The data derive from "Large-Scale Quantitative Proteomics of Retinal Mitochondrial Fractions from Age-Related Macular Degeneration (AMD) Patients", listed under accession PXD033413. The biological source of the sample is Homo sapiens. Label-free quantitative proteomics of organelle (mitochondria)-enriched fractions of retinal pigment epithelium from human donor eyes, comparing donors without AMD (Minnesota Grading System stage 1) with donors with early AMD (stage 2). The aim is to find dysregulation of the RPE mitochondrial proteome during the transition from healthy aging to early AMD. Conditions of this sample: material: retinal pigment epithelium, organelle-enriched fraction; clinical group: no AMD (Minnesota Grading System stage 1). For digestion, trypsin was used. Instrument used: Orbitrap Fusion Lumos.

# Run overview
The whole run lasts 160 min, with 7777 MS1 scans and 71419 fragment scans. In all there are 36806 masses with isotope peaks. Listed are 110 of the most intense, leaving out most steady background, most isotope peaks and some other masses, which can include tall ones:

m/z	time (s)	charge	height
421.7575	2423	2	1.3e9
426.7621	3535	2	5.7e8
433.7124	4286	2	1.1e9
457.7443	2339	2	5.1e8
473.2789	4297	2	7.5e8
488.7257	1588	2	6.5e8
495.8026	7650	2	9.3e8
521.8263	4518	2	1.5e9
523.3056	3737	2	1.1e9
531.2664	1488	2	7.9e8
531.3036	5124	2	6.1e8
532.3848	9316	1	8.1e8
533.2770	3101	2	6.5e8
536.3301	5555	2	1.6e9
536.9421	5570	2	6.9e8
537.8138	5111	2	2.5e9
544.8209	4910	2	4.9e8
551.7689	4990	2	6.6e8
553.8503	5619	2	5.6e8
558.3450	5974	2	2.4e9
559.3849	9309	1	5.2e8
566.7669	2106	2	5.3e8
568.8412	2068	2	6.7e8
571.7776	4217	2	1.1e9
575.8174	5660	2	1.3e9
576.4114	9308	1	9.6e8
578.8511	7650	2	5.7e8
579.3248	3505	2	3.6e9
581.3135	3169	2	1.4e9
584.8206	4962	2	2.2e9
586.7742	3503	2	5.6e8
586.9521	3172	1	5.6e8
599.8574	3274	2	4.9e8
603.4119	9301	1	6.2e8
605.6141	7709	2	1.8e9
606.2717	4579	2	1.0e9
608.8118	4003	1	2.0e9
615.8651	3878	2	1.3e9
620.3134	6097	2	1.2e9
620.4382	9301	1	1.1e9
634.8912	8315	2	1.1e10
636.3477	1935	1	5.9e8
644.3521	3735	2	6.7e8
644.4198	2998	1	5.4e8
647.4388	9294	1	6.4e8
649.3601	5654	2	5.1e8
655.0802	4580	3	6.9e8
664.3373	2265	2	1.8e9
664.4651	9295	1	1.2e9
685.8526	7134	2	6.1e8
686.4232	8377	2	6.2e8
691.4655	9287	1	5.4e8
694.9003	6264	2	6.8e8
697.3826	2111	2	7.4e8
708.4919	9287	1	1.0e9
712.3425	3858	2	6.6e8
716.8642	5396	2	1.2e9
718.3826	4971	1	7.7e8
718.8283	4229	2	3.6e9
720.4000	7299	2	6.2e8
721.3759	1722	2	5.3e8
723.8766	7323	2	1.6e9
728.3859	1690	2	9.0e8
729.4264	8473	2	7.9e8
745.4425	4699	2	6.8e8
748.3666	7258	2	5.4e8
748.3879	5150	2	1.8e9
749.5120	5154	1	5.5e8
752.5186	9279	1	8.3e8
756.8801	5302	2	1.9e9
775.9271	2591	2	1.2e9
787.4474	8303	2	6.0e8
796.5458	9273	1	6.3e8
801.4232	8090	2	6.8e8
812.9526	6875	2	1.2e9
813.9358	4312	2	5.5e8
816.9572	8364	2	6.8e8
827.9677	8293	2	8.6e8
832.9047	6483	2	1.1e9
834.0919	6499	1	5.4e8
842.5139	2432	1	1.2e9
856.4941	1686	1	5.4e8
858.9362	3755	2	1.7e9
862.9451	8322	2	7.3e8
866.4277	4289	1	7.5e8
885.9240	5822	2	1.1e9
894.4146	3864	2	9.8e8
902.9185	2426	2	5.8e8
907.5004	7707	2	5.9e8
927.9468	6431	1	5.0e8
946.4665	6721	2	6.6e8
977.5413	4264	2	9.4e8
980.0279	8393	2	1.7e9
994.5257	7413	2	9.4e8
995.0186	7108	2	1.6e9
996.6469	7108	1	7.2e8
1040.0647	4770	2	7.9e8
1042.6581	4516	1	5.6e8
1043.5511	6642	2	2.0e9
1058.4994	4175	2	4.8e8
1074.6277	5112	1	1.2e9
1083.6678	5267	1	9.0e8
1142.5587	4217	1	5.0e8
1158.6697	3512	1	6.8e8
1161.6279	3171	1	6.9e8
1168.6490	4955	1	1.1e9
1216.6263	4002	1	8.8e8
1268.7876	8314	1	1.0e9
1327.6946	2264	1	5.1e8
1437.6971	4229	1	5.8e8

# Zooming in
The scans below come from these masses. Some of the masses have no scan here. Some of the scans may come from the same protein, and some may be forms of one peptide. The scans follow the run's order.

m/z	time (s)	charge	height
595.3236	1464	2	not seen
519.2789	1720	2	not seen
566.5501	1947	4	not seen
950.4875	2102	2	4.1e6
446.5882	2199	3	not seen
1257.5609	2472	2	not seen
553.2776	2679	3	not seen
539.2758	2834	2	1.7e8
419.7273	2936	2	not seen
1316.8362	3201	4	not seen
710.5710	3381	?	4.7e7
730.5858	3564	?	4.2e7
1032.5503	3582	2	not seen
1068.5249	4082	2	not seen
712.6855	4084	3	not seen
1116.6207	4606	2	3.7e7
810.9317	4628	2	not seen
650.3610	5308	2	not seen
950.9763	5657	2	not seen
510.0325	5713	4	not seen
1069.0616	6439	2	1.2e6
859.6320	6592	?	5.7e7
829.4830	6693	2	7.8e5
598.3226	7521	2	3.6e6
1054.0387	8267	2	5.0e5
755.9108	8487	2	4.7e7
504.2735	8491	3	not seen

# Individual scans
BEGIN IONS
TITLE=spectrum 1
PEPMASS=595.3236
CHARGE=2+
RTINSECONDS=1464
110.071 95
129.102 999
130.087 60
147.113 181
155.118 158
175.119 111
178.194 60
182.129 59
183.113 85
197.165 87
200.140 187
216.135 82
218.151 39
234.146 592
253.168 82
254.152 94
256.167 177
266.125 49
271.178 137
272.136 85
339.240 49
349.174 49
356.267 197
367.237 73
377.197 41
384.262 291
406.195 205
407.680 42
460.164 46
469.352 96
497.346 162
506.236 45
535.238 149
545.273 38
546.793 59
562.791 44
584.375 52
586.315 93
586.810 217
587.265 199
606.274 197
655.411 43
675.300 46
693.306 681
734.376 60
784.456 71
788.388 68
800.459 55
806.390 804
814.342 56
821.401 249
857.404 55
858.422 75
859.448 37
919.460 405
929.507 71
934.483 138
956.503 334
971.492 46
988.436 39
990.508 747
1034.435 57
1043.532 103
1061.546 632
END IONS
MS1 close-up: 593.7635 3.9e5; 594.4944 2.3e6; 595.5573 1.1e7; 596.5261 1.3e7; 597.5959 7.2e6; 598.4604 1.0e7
Ion assignments:
| m/z | ion |
|---|---|
| 147.113 | y1+ |
| 234.146 | y2+ |
| 349.174 | y3+ |
| 406.195 | y4+ |
| 535.238 | y5+ |
| 606.274 | y6+ |
| 693.306 | y7+ |
| 806.390 | y8+ |
| 919.460 | y9+ |
| 990.508 | y10+ |
| 1061.546 | y11+ |
| 200.140 | b2+ |
| 271.178 | b3+ |
| 384.262 | b4+ |
| 497.346 | b5+ |
| 584.375 | b6+ |
| 655.411 | b7+ |
| 784.456 | b8+ |
| 956.503 | b10+ |
| 1043.532 | b11+ |
| 129.102 | y1-H2O+ |
| 130.087 | y1-NH3+ |
| 216.135 | y2-H2O+ |
| 675.300 | y7-H2O+ |
| 788.388 | y8-H2O+ |
| 182.129 | b2-H2O+ |
| 183.113 | b2-NH3+ |
| 253.168 | b3-H2O+ |
| 254.152 | b3-NH3+ |
| 367.237 | b4-NH3+ |
| 356.267 | a4+ |
| 469.352 | a5+ |
| 586.315 | parent-H2O++ |
| 586.810 | parent-NH3++ |
| 256.167 | internal-AAI |
Suggested sequence: KAAIISAEGDSK, probability 99%

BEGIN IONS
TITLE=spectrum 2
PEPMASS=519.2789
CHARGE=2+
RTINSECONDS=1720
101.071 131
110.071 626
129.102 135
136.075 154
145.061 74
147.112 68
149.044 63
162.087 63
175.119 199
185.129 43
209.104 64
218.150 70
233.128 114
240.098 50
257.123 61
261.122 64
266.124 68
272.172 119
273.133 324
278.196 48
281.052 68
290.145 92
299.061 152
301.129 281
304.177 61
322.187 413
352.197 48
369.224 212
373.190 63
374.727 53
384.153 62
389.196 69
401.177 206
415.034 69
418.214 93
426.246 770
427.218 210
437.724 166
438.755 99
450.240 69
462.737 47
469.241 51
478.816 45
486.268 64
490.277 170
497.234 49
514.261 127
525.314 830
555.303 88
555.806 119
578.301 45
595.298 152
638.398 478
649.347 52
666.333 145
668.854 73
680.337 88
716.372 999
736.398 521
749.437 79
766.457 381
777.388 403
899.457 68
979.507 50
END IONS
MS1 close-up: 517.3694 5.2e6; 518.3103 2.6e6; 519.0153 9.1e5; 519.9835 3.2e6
Ion assignments:
| m/z | ion |
|---|---|
| 175.119 | y1+ |
| 490.277 | y4+ |
| 427.218 | y7++ |
| 462.737 | y8++ |
| 185.129 | b2+ |
| 322.187 | b3+ |
| 716.372 | b7+ |
| 418.214 | y7-H2O++ |
| 304.177 | b3-H2O+ |
| 110.071 | immonium H |
Suggested sequence: IAHPEPAFR, probability 99%
Likely also present: SGQQIVGPPR/2 at m/z 519.79, with b2+ 145.061, y2+ 272.172, y3+ 369.224, b4+ 401.177, y4+ 426.246, b5+ 514.261, y5+ 525.314, y6+ 638.398, y7+ 766.457

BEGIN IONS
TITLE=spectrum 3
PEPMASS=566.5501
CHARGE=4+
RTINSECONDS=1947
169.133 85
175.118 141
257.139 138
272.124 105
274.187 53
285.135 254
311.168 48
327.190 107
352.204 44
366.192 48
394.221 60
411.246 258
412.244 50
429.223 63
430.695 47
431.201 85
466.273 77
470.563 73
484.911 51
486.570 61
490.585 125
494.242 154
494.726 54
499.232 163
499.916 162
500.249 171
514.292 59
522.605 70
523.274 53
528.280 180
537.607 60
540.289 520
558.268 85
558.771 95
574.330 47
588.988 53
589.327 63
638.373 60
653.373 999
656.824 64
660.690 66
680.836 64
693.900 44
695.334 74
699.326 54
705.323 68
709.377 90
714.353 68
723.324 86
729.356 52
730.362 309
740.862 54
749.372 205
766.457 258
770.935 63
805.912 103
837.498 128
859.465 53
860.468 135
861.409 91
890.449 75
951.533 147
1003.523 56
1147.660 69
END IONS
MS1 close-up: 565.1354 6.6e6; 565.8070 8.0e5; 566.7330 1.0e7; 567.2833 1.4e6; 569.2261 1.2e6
Ion assignments:
| m/z | ion |
|---|---|
| 175.118 | y1+ |
| 274.187 | y2+ |
| 411.246 | y3+ |
| 540.289 | y4+ |
| 653.373 | y5+ |
| 327.190 | y5++ |
| 766.457 | y6+ |
| 837.498 | y7+ |
| 951.533 | y8+ |
| 1147.660 | y10+ |
| 574.330 | y10++ |
| 638.373 | y11++ |
| 770.935 | y13++ |
| 514.292 | y13+++ |
| 588.988 | y15+++ |
| 709.377 | y18+++ |
| 285.135 | b2+ |
| 499.232 | b4+ |
| 723.324 | b6+ |
| 430.695 | b7++ |
| 494.726 | b8++ |
| 558.771 | b9++ |
| 656.824 | b11++ |
| 749.372 | b13++ |
| 499.916 | b13+++ |
| 805.912 | b14++ |
| 537.607 | b14+++ |
| 394.221 | y3-NH3+ |
| 693.900 | y12-NH3++ |
| 366.192 | b3-H2O+ |
| 705.323 | b6-H2O+ |
| 740.862 | b13-NH3++ |
| 257.139 | a2+ |
| 311.168 | internal-PVN |
| 500.249 | b13+++ iso1 |
| 589.327 | y15+++ iso1 |
Suggested sequence: HFVDSHHQKPVNAIIEHVR, probability 99%

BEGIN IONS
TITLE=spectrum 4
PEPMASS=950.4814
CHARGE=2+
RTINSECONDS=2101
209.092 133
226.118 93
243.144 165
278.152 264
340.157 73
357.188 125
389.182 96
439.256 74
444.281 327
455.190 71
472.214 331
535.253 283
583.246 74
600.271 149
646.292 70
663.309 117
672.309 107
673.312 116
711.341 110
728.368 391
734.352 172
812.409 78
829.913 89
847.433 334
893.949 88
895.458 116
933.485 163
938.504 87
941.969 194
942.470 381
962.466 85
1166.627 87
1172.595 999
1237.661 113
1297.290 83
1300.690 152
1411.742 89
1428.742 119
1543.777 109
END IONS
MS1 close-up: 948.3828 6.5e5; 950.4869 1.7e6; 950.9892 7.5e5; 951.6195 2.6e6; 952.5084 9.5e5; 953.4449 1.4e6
Ion assignments:
| m/z | ion |
|---|---|
| 278.152 | y2+ |
| 535.253 | y5+ |
| 663.309 | y6+ |
| 734.352 | y7+ |
| 847.433 | y8+ |
| 962.466 | y9+ |
| 1172.595 | y11+ |
| 1300.690 | y12+ |
| 1428.742 | y13+ |
| 1543.777 | y14+ |
| 243.144 | b2+ |
| 357.188 | b3+ |
| 472.214 | b4+ |
| 600.271 | b5+ |
| 728.368 | b6+ |
| 938.504 | b8+ |
| 1166.627 | b10+ |
| 1237.661 | b11+ |
| 389.182 | y3-H2O+ |
| 646.292 | y6-NH3+ |
| 226.118 | b2-NH3+ |
| 340.157 | b3-NH3+ |
| 455.190 | b4-NH3+ |
| 583.246 | b5-NH3+ |
| 711.341 | b6-NH3+ |
| 941.969 | parent-NH3++ |
| 439.256 | internal-PLDL |
| 942.470 | parent-NH3++ iso1 |
Suggested sequence: NKNDQKPLDLAQGAEMK, probability 99%

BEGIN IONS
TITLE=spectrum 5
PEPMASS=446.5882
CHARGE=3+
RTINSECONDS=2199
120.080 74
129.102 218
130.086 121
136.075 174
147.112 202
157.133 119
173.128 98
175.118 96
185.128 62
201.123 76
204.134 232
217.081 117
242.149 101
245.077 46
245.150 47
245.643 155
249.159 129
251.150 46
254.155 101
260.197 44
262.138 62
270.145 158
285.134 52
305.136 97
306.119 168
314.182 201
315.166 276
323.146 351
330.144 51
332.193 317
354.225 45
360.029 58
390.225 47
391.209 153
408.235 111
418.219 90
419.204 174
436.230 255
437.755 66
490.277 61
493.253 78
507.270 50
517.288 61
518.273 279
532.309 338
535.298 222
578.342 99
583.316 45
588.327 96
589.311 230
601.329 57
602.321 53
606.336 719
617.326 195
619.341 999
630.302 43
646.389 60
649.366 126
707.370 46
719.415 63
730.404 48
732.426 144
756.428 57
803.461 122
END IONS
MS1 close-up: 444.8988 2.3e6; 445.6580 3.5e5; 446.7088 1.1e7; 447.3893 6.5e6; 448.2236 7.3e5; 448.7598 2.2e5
Ion assignments:
| m/z | ion |
|---|---|
| 147.112 | y1+ |
| 204.134 | y2+ |
| 332.193 | y3+ |
| 532.309 | y5+ |
| 619.341 | y6+ |
| 732.426 | y7+ |
| 803.461 | y8+ |
| 323.146 | b3+ |
| 436.230 | b4+ |
| 535.298 | b5+ |
| 606.336 | b6+ |
| 719.415 | b7+ |
| 129.102 | y1-H2O+ |
| 130.086 | y1-NH3+ |
| 314.182 | y3-H2O+ |
| 315.166 | y3-NH3+ |
| 601.329 | y6-H2O+ |
| 305.136 | b3-H2O+ |
| 306.119 | b3-NH3+ |
| 418.219 | b4-H2O+ |
| 419.204 | b4-NH3+ |
| 517.288 | b5-H2O+ |
| 518.273 | b5-NH3+ |
| 588.327 | b6-H2O+ |
| 589.311 | b6-NH3+ |
| 408.235 | a4+ |
| 578.342 | a6+ |
| 157.133 | internal-AI-CO |
| 173.128 | internal-IS-CO |
| 185.128 | internal-AI |
| 201.123 | internal-IS |
| 242.149 | internal-IQ |
| 251.150 | internal-HI |
Suggested sequence: QGHIVAISSIQGK, probability 99%

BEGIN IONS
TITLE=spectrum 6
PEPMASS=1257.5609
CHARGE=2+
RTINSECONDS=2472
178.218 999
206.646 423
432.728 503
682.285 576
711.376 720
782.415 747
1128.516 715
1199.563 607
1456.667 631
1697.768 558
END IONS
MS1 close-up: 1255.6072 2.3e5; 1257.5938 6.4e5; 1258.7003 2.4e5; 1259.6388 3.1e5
Ion assignments:
| m/z | ion |
|---|---|
| 711.376 | y7+ |
| 782.415 | y8+ |
| 1128.516 | y11+ |
| 1199.563 | y12+ |
| 1456.667 | y14+ |
| 1697.768 | y16+ |
Suggested sequence: GEAASGSGAELQEQAGC[Carbamidomethyl]EAPEAAAPR, probability 60%

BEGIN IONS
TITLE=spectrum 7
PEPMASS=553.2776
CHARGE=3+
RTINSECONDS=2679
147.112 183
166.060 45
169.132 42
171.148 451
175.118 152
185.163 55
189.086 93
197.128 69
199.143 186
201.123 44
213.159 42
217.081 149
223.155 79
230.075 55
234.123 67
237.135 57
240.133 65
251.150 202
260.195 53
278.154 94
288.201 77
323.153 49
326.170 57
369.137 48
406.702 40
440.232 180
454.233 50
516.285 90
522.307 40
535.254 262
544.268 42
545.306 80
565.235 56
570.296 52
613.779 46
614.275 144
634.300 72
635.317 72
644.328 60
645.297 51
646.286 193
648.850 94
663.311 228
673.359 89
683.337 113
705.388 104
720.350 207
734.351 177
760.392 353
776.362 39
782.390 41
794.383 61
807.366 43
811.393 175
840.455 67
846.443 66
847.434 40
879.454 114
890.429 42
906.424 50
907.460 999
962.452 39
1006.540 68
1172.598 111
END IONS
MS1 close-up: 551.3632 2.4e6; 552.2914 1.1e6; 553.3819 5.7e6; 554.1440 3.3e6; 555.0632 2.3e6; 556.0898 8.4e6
Compared with scan 4, the neutral mass is about 242.14 Da lighter. Shared peaks include that scan's y2+, y5+, y6+, y7+, y8+, y9+ and y11+. Shifted by that mass: scan 4's b4+ to 230.075 (b2+ here).
Ion assignments:
| m/z | ion |
|---|---|
| 147.112 | y1+ |
| 278.154 | y2+ |
| 535.254 | y5+ |
| 663.311 | y6+ |
| 734.351 | y7+ |
| 847.434 | y8+ |
| 962.452 | y9+ |
| 1172.598 | y11+ |
| 230.075 | b2+ |
| 811.393 | b7+ |
| 645.297 | y6-H2O+ |
| 646.286 | y6-NH3+ |
| 323.153 | y6-H2O++ |
| 907.460 | b8-NH3+ |
| 454.233 | b8-NH3++ |
| 326.170 | internal-PLD |
Suggested sequence: NDQKPLDLAQGAEMK, probability 99%

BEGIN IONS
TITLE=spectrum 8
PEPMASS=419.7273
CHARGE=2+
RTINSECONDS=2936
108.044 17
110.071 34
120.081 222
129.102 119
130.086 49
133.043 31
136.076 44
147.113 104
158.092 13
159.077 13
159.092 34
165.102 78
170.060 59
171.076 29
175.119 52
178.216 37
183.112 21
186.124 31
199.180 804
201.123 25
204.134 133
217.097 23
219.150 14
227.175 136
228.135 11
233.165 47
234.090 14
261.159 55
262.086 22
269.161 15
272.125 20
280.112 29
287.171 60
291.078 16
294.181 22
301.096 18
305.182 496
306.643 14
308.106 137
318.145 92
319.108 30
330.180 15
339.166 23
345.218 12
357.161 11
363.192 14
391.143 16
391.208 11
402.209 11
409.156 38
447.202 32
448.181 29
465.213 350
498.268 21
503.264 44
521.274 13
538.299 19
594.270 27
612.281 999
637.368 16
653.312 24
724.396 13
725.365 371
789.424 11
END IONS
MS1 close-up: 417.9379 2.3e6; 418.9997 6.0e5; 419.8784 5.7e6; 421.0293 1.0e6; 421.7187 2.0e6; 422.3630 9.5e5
Ion assignments:
| m/z | ion |
|---|---|
| 147.113 | y1+ |
| 204.134 | y2+ |
| 305.182 | y3+ |
| 465.213 | y4+ |
| 612.281 | y5+ |
| 306.643 | y5++ |
| 725.365 | y6+ |
| 227.175 | b2+ |
| 129.102 | y1-H2O+ |
| 130.086 | y1-NH3+ |
| 186.124 | y2-H2O+ |
| 287.171 | y3-H2O+ |
| 447.202 | y4-H2O+ |
| 594.270 | y5-H2O+ |
| 199.180 | a2+ |
| 159.077 | internal-TG |
| 233.165 | internal-IF-CO |
| 234.090 | internal-C[Carbamidomethyl]T-CO |
| 261.159 | internal-IF |
| 262.086 | internal-C[Carbamidomethyl]T |
| 280.112 | internal-FC[Carbamidomethyl]-CO |
| 301.096 | internal-C[Carbamidomethyl]TG-H2O |
| 308.106 | internal-FC[Carbamidomethyl] |
| 319.108 | internal-C[Carbamidomethyl]TG |
| 391.143 | internal-FC[Carbamidomethyl]T-H2O |
| 409.156 | internal-FC[Carbamidomethyl]T |
| 120.081 | immonium F |
| 133.043 | immonium C(cam) |
Suggested sequence: LIFC[Carbamidomethyl]TGK, probability 50% or LLFC[Carbamidomethyl]TGK, probability 50%

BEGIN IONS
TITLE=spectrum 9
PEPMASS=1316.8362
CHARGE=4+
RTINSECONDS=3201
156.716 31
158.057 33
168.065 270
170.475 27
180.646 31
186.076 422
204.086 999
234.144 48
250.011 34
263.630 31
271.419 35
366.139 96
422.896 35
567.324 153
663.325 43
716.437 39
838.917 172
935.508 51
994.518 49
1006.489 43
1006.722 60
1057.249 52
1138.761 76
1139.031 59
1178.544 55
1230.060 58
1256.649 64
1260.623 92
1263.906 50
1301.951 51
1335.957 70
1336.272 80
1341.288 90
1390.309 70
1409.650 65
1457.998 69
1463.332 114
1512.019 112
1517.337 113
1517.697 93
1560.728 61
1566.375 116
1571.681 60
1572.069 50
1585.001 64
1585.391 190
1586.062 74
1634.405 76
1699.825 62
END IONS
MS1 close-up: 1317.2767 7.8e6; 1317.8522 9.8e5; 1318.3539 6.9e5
Ion assignments: none
Suggested sequence: none found

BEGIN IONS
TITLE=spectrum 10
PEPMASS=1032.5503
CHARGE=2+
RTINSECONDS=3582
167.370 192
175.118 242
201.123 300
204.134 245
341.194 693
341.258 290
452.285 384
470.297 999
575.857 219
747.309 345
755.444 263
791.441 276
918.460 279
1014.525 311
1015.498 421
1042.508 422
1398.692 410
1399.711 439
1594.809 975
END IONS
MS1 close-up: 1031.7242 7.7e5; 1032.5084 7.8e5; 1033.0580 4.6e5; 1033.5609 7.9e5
Ion assignments:
| m/z | ion |
|---|---|
| 204.134 | y2+ |
| 341.194 | y3+ |
| 755.444 | y7+ |
| 1042.508 | y10+ |
| 1398.692 | y13+ |
| 1594.809 | y15+ |
| 341.258 | b3+ |
| 470.297 | b4+ |
| 452.285 | b4-H2O+ |
| 201.123 | internal-SL |
Suggested sequence: VLKEPVNLEGDDTSLIHGK, probability 90%

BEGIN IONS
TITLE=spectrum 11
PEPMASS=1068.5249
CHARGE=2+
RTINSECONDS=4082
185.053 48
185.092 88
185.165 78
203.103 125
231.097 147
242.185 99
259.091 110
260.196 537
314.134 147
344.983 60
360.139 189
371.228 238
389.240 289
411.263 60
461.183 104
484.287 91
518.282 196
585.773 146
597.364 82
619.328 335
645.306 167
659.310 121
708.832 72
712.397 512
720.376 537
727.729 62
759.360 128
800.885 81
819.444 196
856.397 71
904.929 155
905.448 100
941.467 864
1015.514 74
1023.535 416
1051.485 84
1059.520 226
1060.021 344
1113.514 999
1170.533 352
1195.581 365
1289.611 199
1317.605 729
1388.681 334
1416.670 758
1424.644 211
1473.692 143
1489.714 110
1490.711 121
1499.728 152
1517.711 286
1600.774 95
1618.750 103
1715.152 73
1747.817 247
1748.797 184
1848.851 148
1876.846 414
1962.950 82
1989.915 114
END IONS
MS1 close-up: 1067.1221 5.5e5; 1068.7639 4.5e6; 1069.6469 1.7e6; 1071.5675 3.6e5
Ion assignments:
| m/z | ion |
|---|---|
| 260.196 | y2+ |
| 389.240 | y3+ |
| 518.282 | y4+ |
| 619.328 | y5+ |
| 720.376 | y6+ |
| 819.444 | y7+ |
| 1023.535 | y9+ |
| 1195.581 | y11+ |
| 1424.644 | y13+ |
| 904.929 | y16++ |
| 484.287 | b4+ |
| 597.364 | b5+ |
| 712.397 | b6+ |
| 941.467 | b8+ |
| 1113.514 | b10+ |
| 1170.533 | b11+ |
| 585.773 | b11++ |
| 1317.605 | b12+ |
| 659.310 | b12++ |
| 1416.670 | b13+ |
| 708.832 | b13++ |
| 1517.711 | b14+ |
| 759.360 | b14++ |
| 1618.750 | b15+ |
| 1747.817 | b16+ |
| 1876.846 | b17+ |
| 1989.915 | b18+ |
| 242.185 | y2-H2O+ |
| 371.228 | y3-H2O+ |
| 1499.728 | b14-H2O+ |
| 1600.774 | b15-H2O+ |
| 800.885 | b15-H2O++ |
| 185.165 | a2+ |
| 1289.611 | a12+ |
| 1388.681 | a13+ |
| 1489.714 | a14+ |
| 1848.851 | a17+ |
| 1059.520 | parent-H2O++ |
| 1060.021 | parent-NH3++ |
| 185.092 | internal-TT-H2O |
| 203.103 | internal-TT |
| 231.097 | internal-TE |
| 259.091 | internal-EE |
| 360.139 | internal-TEE |
| 461.183 | internal-TTEE |
| 1490.711 | a14+ iso1 |
Suggested sequence: IVDRIDNDGDGFVTTEELK, probability 99%

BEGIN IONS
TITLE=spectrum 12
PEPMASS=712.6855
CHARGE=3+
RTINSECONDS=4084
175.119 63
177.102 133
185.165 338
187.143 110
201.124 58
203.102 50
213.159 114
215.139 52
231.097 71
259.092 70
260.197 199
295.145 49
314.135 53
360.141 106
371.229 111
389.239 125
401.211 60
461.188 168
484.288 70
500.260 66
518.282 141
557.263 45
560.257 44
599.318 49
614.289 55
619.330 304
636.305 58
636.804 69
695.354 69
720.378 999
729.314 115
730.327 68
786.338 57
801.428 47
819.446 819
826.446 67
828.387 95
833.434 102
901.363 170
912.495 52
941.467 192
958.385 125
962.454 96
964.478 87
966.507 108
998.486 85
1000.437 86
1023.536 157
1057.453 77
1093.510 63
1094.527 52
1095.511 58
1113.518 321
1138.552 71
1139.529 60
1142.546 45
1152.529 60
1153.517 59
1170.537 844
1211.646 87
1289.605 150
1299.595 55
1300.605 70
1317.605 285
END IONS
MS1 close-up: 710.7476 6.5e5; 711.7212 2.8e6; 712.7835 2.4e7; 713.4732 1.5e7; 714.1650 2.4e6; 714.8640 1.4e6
Same neutral mass as scan 11, at another charge and at about the same time. Recurring here: that scan's b12+, y2+, y3+, y4+, y5+, y6+, y7+ and y9+.
Ion assignments:
| m/z | ion |
|---|---|
| 260.197 | y2+ |
| 389.239 | y3+ |
| 518.282 | y4+ |
| 619.330 | y5+ |
| 720.378 | y6+ |
| 819.446 | y7+ |
| 966.507 | y8+ |
| 1023.536 | y9+ |
| 1138.552 | y10+ |
| 962.454 | y17++ |
| 213.159 | b2+ |
| 484.288 | b4+ |
| 826.446 | b7+ |
| 941.467 | b8+ |
| 998.486 | b9+ |
| 1113.518 | b10+ |
| 557.263 | b10++ |
| 1170.537 | b11+ |
| 1317.605 | b12+ |
| 371.229 | y3-H2O+ |
| 801.428 | y7-H2O+ |
| 1095.511 | b10-H2O+ |
| 1152.529 | b11-H2O+ |
| 1153.517 | b11-NH3+ |
| 1299.595 | b12-H2O+ |
| 185.165 | a2+ |
| 1142.546 | a11+ |
| 1289.605 | a12+ |
| 201.124 | internal-VT |
| 203.102 | internal-TT |
| 231.097 | internal-TE |
| 259.092 | internal-EE |
| 360.141 | internal-TEE |
| 461.188 | internal-TTEE |
| 1300.605 | b12-H2O+ iso1 |
Suggested sequence: IVDRIDNDGDGFVTTEELK, probability 99%

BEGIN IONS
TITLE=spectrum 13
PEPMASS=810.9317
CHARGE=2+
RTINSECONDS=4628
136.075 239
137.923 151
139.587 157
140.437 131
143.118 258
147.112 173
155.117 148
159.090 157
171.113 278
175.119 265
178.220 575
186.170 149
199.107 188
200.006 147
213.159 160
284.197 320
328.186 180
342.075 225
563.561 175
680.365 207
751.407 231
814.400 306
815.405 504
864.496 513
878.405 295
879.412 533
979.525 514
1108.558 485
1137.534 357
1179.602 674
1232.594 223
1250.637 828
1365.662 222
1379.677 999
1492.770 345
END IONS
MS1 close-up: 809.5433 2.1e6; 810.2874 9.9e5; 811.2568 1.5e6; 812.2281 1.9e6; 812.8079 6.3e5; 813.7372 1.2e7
Ion assignments:
| m/z | ion |
|---|---|
| 680.365 | y5+ |
| 751.407 | y6+ |
| 864.496 | y7+ |
| 979.525 | y8+ |
| 1108.558 | y9+ |
| 1179.602 | y10+ |
| 1250.637 | y11+ |
| 1379.677 | y12+ |
| 1492.770 | y13+ |
| 1232.594 | b11+ |
| 136.075 | immonium Y |
Suggested sequence: KLEAAEDIAYQLSR[Methyl], probability 35%

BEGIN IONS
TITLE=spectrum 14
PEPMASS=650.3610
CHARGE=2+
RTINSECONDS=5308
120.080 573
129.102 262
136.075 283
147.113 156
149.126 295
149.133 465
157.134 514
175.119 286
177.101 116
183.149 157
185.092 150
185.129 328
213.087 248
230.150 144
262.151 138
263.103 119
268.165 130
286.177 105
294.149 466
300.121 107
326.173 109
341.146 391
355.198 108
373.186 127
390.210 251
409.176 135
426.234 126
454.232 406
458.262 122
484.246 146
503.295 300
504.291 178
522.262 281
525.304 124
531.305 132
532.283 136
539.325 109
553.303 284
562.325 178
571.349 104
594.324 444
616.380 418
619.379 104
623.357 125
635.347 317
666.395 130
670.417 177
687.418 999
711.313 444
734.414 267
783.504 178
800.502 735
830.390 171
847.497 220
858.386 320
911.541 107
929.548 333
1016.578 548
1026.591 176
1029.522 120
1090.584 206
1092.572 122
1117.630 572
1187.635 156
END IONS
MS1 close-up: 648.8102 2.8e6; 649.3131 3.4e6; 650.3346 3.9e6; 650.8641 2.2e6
Ion assignments: none
Suggested sequence: no peptide assigned
Seems to contain ions of: IPDQLVILDM[Oxidation]K/2 at m/z 650.86, with y1+ 147.113, y2+ 294.149, b3+ 326.173, y3+ 409.176, b4+ 454.232, y4+ 522.262, y5+ 635.347, y6+ 734.414, y7+ 847.497, y9+ 1090.584, y10+ 1187.635

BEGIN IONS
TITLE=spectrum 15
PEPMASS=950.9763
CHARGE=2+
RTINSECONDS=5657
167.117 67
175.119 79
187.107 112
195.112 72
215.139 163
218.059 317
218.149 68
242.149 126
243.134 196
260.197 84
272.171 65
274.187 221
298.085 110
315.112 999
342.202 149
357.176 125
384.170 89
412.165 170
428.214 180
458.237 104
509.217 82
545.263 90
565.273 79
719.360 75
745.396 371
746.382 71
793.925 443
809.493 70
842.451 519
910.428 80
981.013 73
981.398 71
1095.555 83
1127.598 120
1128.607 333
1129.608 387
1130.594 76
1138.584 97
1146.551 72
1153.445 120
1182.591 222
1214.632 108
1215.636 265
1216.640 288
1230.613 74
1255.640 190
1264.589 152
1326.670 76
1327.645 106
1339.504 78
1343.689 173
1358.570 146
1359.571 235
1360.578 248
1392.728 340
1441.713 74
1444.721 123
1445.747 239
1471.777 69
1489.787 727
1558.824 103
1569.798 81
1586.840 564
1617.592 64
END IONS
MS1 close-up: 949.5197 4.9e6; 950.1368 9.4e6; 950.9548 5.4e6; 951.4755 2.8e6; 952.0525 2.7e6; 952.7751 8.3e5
Ion assignments:
| m/z | ion |
|---|---|
| 260.197 | y2+ |
| 1182.591 | y11+ |
| 1392.728 | y13+ |
| 1489.787 | y14+ |
| 745.396 | y14++ |
| 1586.840 | y15+ |
| 793.925 | y15++ |
| 842.451 | y16++ |
| 218.059 | b2+ |
| 315.112 | b3+ |
| 412.165 | b4+ |
| 509.217 | b5+ |
| 719.360 | b7+ |
| 1471.777 | y14-H2O+ |
| 384.170 | a4+ |
| 167.117 | internal-PP-CO |
| 195.112 | internal-PP |
Suggested sequence: C[Carbamidomethyl]GPPPPISNGDTTSFLLK, probability 90%

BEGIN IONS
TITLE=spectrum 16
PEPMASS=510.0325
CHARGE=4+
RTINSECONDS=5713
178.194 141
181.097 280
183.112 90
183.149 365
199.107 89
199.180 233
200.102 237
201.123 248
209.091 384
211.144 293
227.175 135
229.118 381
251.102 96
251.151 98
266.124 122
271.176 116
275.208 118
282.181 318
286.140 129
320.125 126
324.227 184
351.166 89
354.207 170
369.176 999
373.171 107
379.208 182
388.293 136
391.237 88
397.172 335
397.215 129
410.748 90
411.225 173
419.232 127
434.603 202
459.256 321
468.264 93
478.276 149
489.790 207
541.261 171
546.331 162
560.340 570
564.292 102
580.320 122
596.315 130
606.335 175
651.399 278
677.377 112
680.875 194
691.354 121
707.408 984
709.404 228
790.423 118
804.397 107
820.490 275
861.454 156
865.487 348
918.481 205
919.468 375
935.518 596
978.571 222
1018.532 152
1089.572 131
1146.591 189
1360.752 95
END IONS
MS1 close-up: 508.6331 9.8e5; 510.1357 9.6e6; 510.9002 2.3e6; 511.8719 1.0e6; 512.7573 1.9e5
Ion assignments:
| m/z | ion |
|---|---|
| 275.208 | y2+ |
| 388.293 | y3+ |
| 560.340 | y5+ |
| 707.408 | y6+ |
| 354.207 | y6++ |
| 820.490 | y7+ |
| 410.748 | y7++ |
| 935.518 | y8+ |
| 468.264 | y8++ |
| 1360.752 | y13+ |
| 680.875 | y13++ |
| 580.320 | y17+++ |
| 200.102 | b3+ |
| 564.292 | b7+ |
| 677.377 | b8+ |
| 459.256 | y8-H2O++ |
| 861.454 | y17-NH3++ |
| 266.124 | internal-GAH |
| 282.181 | internal-LPA |
| 286.140 | internal-GLD |
| 320.125 | internal-FGD |
| 373.171 | internal-SGLD |
| 379.208 | internal-GAHL |
| 541.261 | internal-PASGLD |
Suggested sequence: AGAVGAHLPASGLDIFGDLKK, probability 99%
Likely also present: EPPLLLGVLHPNTK/3 at m/z 509.97, with y5+ 596.315, y6+ 709.404, y8+ 865.487, y9+ 978.571

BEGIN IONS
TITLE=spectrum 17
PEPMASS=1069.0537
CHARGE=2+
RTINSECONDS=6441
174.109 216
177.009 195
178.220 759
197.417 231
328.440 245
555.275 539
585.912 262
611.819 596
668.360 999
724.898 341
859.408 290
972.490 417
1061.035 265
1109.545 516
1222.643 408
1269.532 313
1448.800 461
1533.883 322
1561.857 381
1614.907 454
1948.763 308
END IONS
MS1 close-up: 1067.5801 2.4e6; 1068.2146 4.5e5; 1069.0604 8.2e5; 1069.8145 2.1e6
Ion assignments:
| m/z | ion |
|---|---|
| 859.408 | b7+ |
| 972.490 | b8+ |
| 1109.545 | b9+ |
| 555.275 | b9++ |
| 1222.643 | b10+ |
| 611.819 | b10++ |
| 668.360 | b11++ |
| 1448.800 | b12+ |
| 724.898 | b12++ |
| 1561.857 | b13+ |
| 1533.883 | a13+ |
Suggested sequence: NRPSFQEIHLLLLQQGDE, probability 90%

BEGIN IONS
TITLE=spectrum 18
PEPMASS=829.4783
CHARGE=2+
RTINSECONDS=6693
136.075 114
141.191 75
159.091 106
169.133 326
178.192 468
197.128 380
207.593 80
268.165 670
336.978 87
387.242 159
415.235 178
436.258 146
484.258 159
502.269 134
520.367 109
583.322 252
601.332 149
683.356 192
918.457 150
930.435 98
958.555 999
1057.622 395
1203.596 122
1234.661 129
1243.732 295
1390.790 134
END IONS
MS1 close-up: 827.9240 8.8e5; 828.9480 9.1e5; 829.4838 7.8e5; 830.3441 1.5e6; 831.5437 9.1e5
Ion assignments:
| m/z | ion |
|---|---|
| 958.555 | y10+ |
| 1057.622 | y11+ |
| 1243.732 | y13+ |
| 1390.790 | y14+ |
| 197.128 | b2+ |
| 268.165 | b3+ |
| 415.235 | b4+ |
| 502.269 | b5+ |
| 601.332 | b6+ |
| 484.258 | b5-H2O+ |
| 583.322 | b6-H2O+ |
| 169.133 | a2+ |
Suggested sequence: PVAFSVVPTAATAVSLK, probability 90%

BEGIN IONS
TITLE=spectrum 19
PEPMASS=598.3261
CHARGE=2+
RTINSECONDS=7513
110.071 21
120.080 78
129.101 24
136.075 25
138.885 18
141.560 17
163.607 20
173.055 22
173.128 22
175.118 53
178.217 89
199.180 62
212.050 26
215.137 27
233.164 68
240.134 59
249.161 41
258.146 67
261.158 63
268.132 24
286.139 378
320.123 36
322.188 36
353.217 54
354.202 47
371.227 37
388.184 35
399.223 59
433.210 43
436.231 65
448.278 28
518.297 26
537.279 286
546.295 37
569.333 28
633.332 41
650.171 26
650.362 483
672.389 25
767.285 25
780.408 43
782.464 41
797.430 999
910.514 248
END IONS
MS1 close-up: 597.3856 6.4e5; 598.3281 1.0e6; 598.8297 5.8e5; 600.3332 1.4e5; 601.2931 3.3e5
Ion assignments:
| m/z | ion |
|---|---|
| 175.118 | y1+ |
| 322.188 | y2+ |
| 436.231 | y3+ |
| 537.279 | y4+ |
| 650.362 | y5+ |
| 797.430 | y6+ |
| 910.514 | y7+ |
| 173.055 | b2+ |
| 286.139 | b3+ |
| 399.223 | b4+ |
| 546.295 | b5+ |
| 633.332 | y5-NH3+ |
| 780.408 | y6-NH3+ |
| 268.132 | b3-H2O+ |
| 258.146 | a3+ |
| 371.227 | a4+ |
| 518.297 | a5+ |
| 215.137 | internal-LT |
| 233.164 | internal-LF-CO |
| 261.158 | internal-LF |
| 120.080 | immonium F |
Suggested sequence: GDLLFLTNFR, probability 99%

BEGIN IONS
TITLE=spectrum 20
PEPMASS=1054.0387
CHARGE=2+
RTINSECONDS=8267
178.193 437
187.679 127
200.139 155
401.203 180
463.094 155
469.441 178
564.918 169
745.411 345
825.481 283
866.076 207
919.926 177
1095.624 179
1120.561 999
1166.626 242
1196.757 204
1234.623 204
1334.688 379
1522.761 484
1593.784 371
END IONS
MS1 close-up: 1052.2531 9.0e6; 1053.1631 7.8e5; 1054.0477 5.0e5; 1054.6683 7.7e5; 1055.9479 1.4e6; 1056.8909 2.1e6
Ion assignments: none
Suggested sequence: unknown

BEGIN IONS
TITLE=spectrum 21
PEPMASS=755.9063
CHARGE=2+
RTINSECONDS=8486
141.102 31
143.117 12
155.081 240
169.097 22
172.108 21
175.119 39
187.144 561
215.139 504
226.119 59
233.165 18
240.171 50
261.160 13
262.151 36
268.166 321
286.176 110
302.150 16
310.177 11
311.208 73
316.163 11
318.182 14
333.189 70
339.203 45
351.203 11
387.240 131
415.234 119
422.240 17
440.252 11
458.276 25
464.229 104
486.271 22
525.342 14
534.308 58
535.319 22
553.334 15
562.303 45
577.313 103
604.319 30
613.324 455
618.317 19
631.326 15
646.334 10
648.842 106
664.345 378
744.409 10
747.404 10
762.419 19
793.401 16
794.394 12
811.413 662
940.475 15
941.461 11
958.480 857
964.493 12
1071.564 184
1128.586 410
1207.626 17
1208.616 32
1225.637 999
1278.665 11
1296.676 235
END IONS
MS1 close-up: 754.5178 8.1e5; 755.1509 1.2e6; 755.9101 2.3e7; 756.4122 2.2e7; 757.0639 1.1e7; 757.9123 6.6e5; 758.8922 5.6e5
Ion assignments:
| m/z | ion |
|---|---|
| 175.119 | y1+ |
| 262.151 | y2+ |
| 333.189 | y3+ |
| 464.229 | y4+ |
| 577.313 | y5+ |
| 664.345 | y6+ |
| 811.413 | y7+ |
| 958.480 | y8+ |
| 1071.564 | y9+ |
| 1128.586 | y10+ |
| 1225.637 | y11+ |
| 613.324 | y11++ |
| 1296.676 | y12+ |
| 648.842 | y12++ |
| 215.139 | b2+ |
| 286.176 | b3+ |
| 440.252 | b5+ |
| 553.334 | b6+ |
| 316.163 | y3-NH3+ |
| 646.334 | y6-H2O+ |
| 793.401 | y7-H2O+ |
| 794.394 | y7-NH3+ |
| 940.475 | y8-H2O+ |
| 941.461 | y8-NH3+ |
| 1207.626 | y11-H2O+ |
| 1208.616 | y11-NH3+ |
| 604.319 | y11-H2O++ |
| 1278.665 | y12-H2O+ |
| 268.166 | b3-H2O+ |
| 422.240 | b5-H2O+ |
| 535.319 | b6-H2O+ |
| 187.144 | a2+ |
| 525.342 | a6+ |
| 141.102 | internal-AP-CO |
| 155.081 | internal-PG |
| 169.097 | internal-AP |
| 226.119 | internal-APG |
| 233.165 | internal-LF-CO |
| 261.160 | internal-LF |
| 318.182 | internal-GLF |
| 339.203 | internal-LAPG |
| 415.234 | internal-PGLF |
| 562.303 | internal-PGLFF |
Suggested sequence: TLAPGLFFSLMASR, probability 99%

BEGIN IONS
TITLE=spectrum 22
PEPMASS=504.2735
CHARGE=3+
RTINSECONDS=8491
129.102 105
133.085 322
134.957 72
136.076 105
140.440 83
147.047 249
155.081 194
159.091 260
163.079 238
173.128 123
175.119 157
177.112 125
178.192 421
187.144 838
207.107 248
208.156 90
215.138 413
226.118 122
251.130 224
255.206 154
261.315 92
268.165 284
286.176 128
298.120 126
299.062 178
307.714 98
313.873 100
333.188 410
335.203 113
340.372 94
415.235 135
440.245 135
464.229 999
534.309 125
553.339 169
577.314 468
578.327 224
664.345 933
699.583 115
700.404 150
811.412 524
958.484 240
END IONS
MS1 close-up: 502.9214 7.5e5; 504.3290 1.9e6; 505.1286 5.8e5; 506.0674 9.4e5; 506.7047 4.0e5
Same neutral mass as scan 21, in a different charge state and at about the same time. The peaks in common include scan 21's b6+, y1+, y3+, y4+, y5+, y6+, y7+ and y8+.
Ion assignments:
| m/z | ion |
|---|---|
| 175.119 | y1+ |
| 333.188 | y3+ |
| 464.229 | y4+ |
| 577.314 | y5+ |
| 664.345 | y6+ |
| 811.412 | y7+ |
| 958.484 | y8+ |
| 215.138 | b2+ |
| 286.176 | b3+ |
| 553.339 | b6+ |
| 700.404 | b7+ |
| 268.165 | b3-H2O+ |
| 187.144 | a2+ |
| 155.081 | internal-PG |
| 226.118 | internal-APG |
| 415.235 | internal-PGLF |
Suggested sequence: TLAPGLFFSLMASR, probability 99%

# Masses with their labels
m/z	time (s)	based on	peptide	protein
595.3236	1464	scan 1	KAAIISAEGDSK	PHB1
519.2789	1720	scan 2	IAHPEPAFR	MIPEP
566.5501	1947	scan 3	HFVDSHHQKPVNAIIEHVR	SND1
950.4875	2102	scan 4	NKNDQKPLDLAQGAEMK	OSBPL1A
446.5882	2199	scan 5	QGHIVAISSIQGK	DHRS7B
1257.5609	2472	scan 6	GEAASGSGAELQEQAGC[Carbamidomethyl]EAPEAAAPR (uncertain)	FAM8A1, if the peptide is right
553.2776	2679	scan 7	NDQKPLDLAQGAEMK	OSBPL1A
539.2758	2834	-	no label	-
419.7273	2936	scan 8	LIFC[Carbamidomethyl]TGK (I or L uncertain)	OGDH (or a close relative)
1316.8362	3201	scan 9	no label	-
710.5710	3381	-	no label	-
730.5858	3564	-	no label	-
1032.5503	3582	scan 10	VLKEPVNLEGDDTSLIHGK	SLC6A15
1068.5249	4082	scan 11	IVDRIDNDGDGFVTTEELK	RCN1
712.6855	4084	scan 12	IVDRIDNDGDGFVTTEELK	RCN1
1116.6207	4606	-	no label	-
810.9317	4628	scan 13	KLEAAEDIAYQLSR[Methyl] (only a guess)	PHB1, if the peptide is right
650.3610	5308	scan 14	no label	-
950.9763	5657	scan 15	C[Carbamidomethyl]GPPPPISNGDTTSFLLK	CFHR3 (or a close relative)
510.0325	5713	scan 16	AGAVGAHLPASGLDIFGDLKK	SEC11C
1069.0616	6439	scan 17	NRPSFQEIHLLLLQQGDE	DDR2
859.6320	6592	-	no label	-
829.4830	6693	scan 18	PVAFSVVPTAATAVSLK	-
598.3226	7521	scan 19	GDLLFLTNFR	SEC11C
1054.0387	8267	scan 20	no label	-
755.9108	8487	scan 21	TLAPGLFFSLMASR	DHRS7B
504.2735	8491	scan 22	TLAPGLFFSLMASR	DHRS7B

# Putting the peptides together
- Scans 4 and 7: 2 peptides of Oxysterol-binding protein-related protein 1 (OSBPL1A, Q9BXW6). These scans cover residues 206-222 of its 950 residues.
- Scans 5, 21 and 22: 2 peptides of Dehydrogenase/reductase SDR family member 7B (DHRS7B, Q6IAN0). These scans cover residues 186-198 and 302-315 of its 325 residues.
- Scans 16 and 19: 2 peptides of Signal peptidase complex catalytic subunit SEC11C (SEC11C, Q9BY50). These scans cover residues 4-24 and 76-85 of its 192 residues.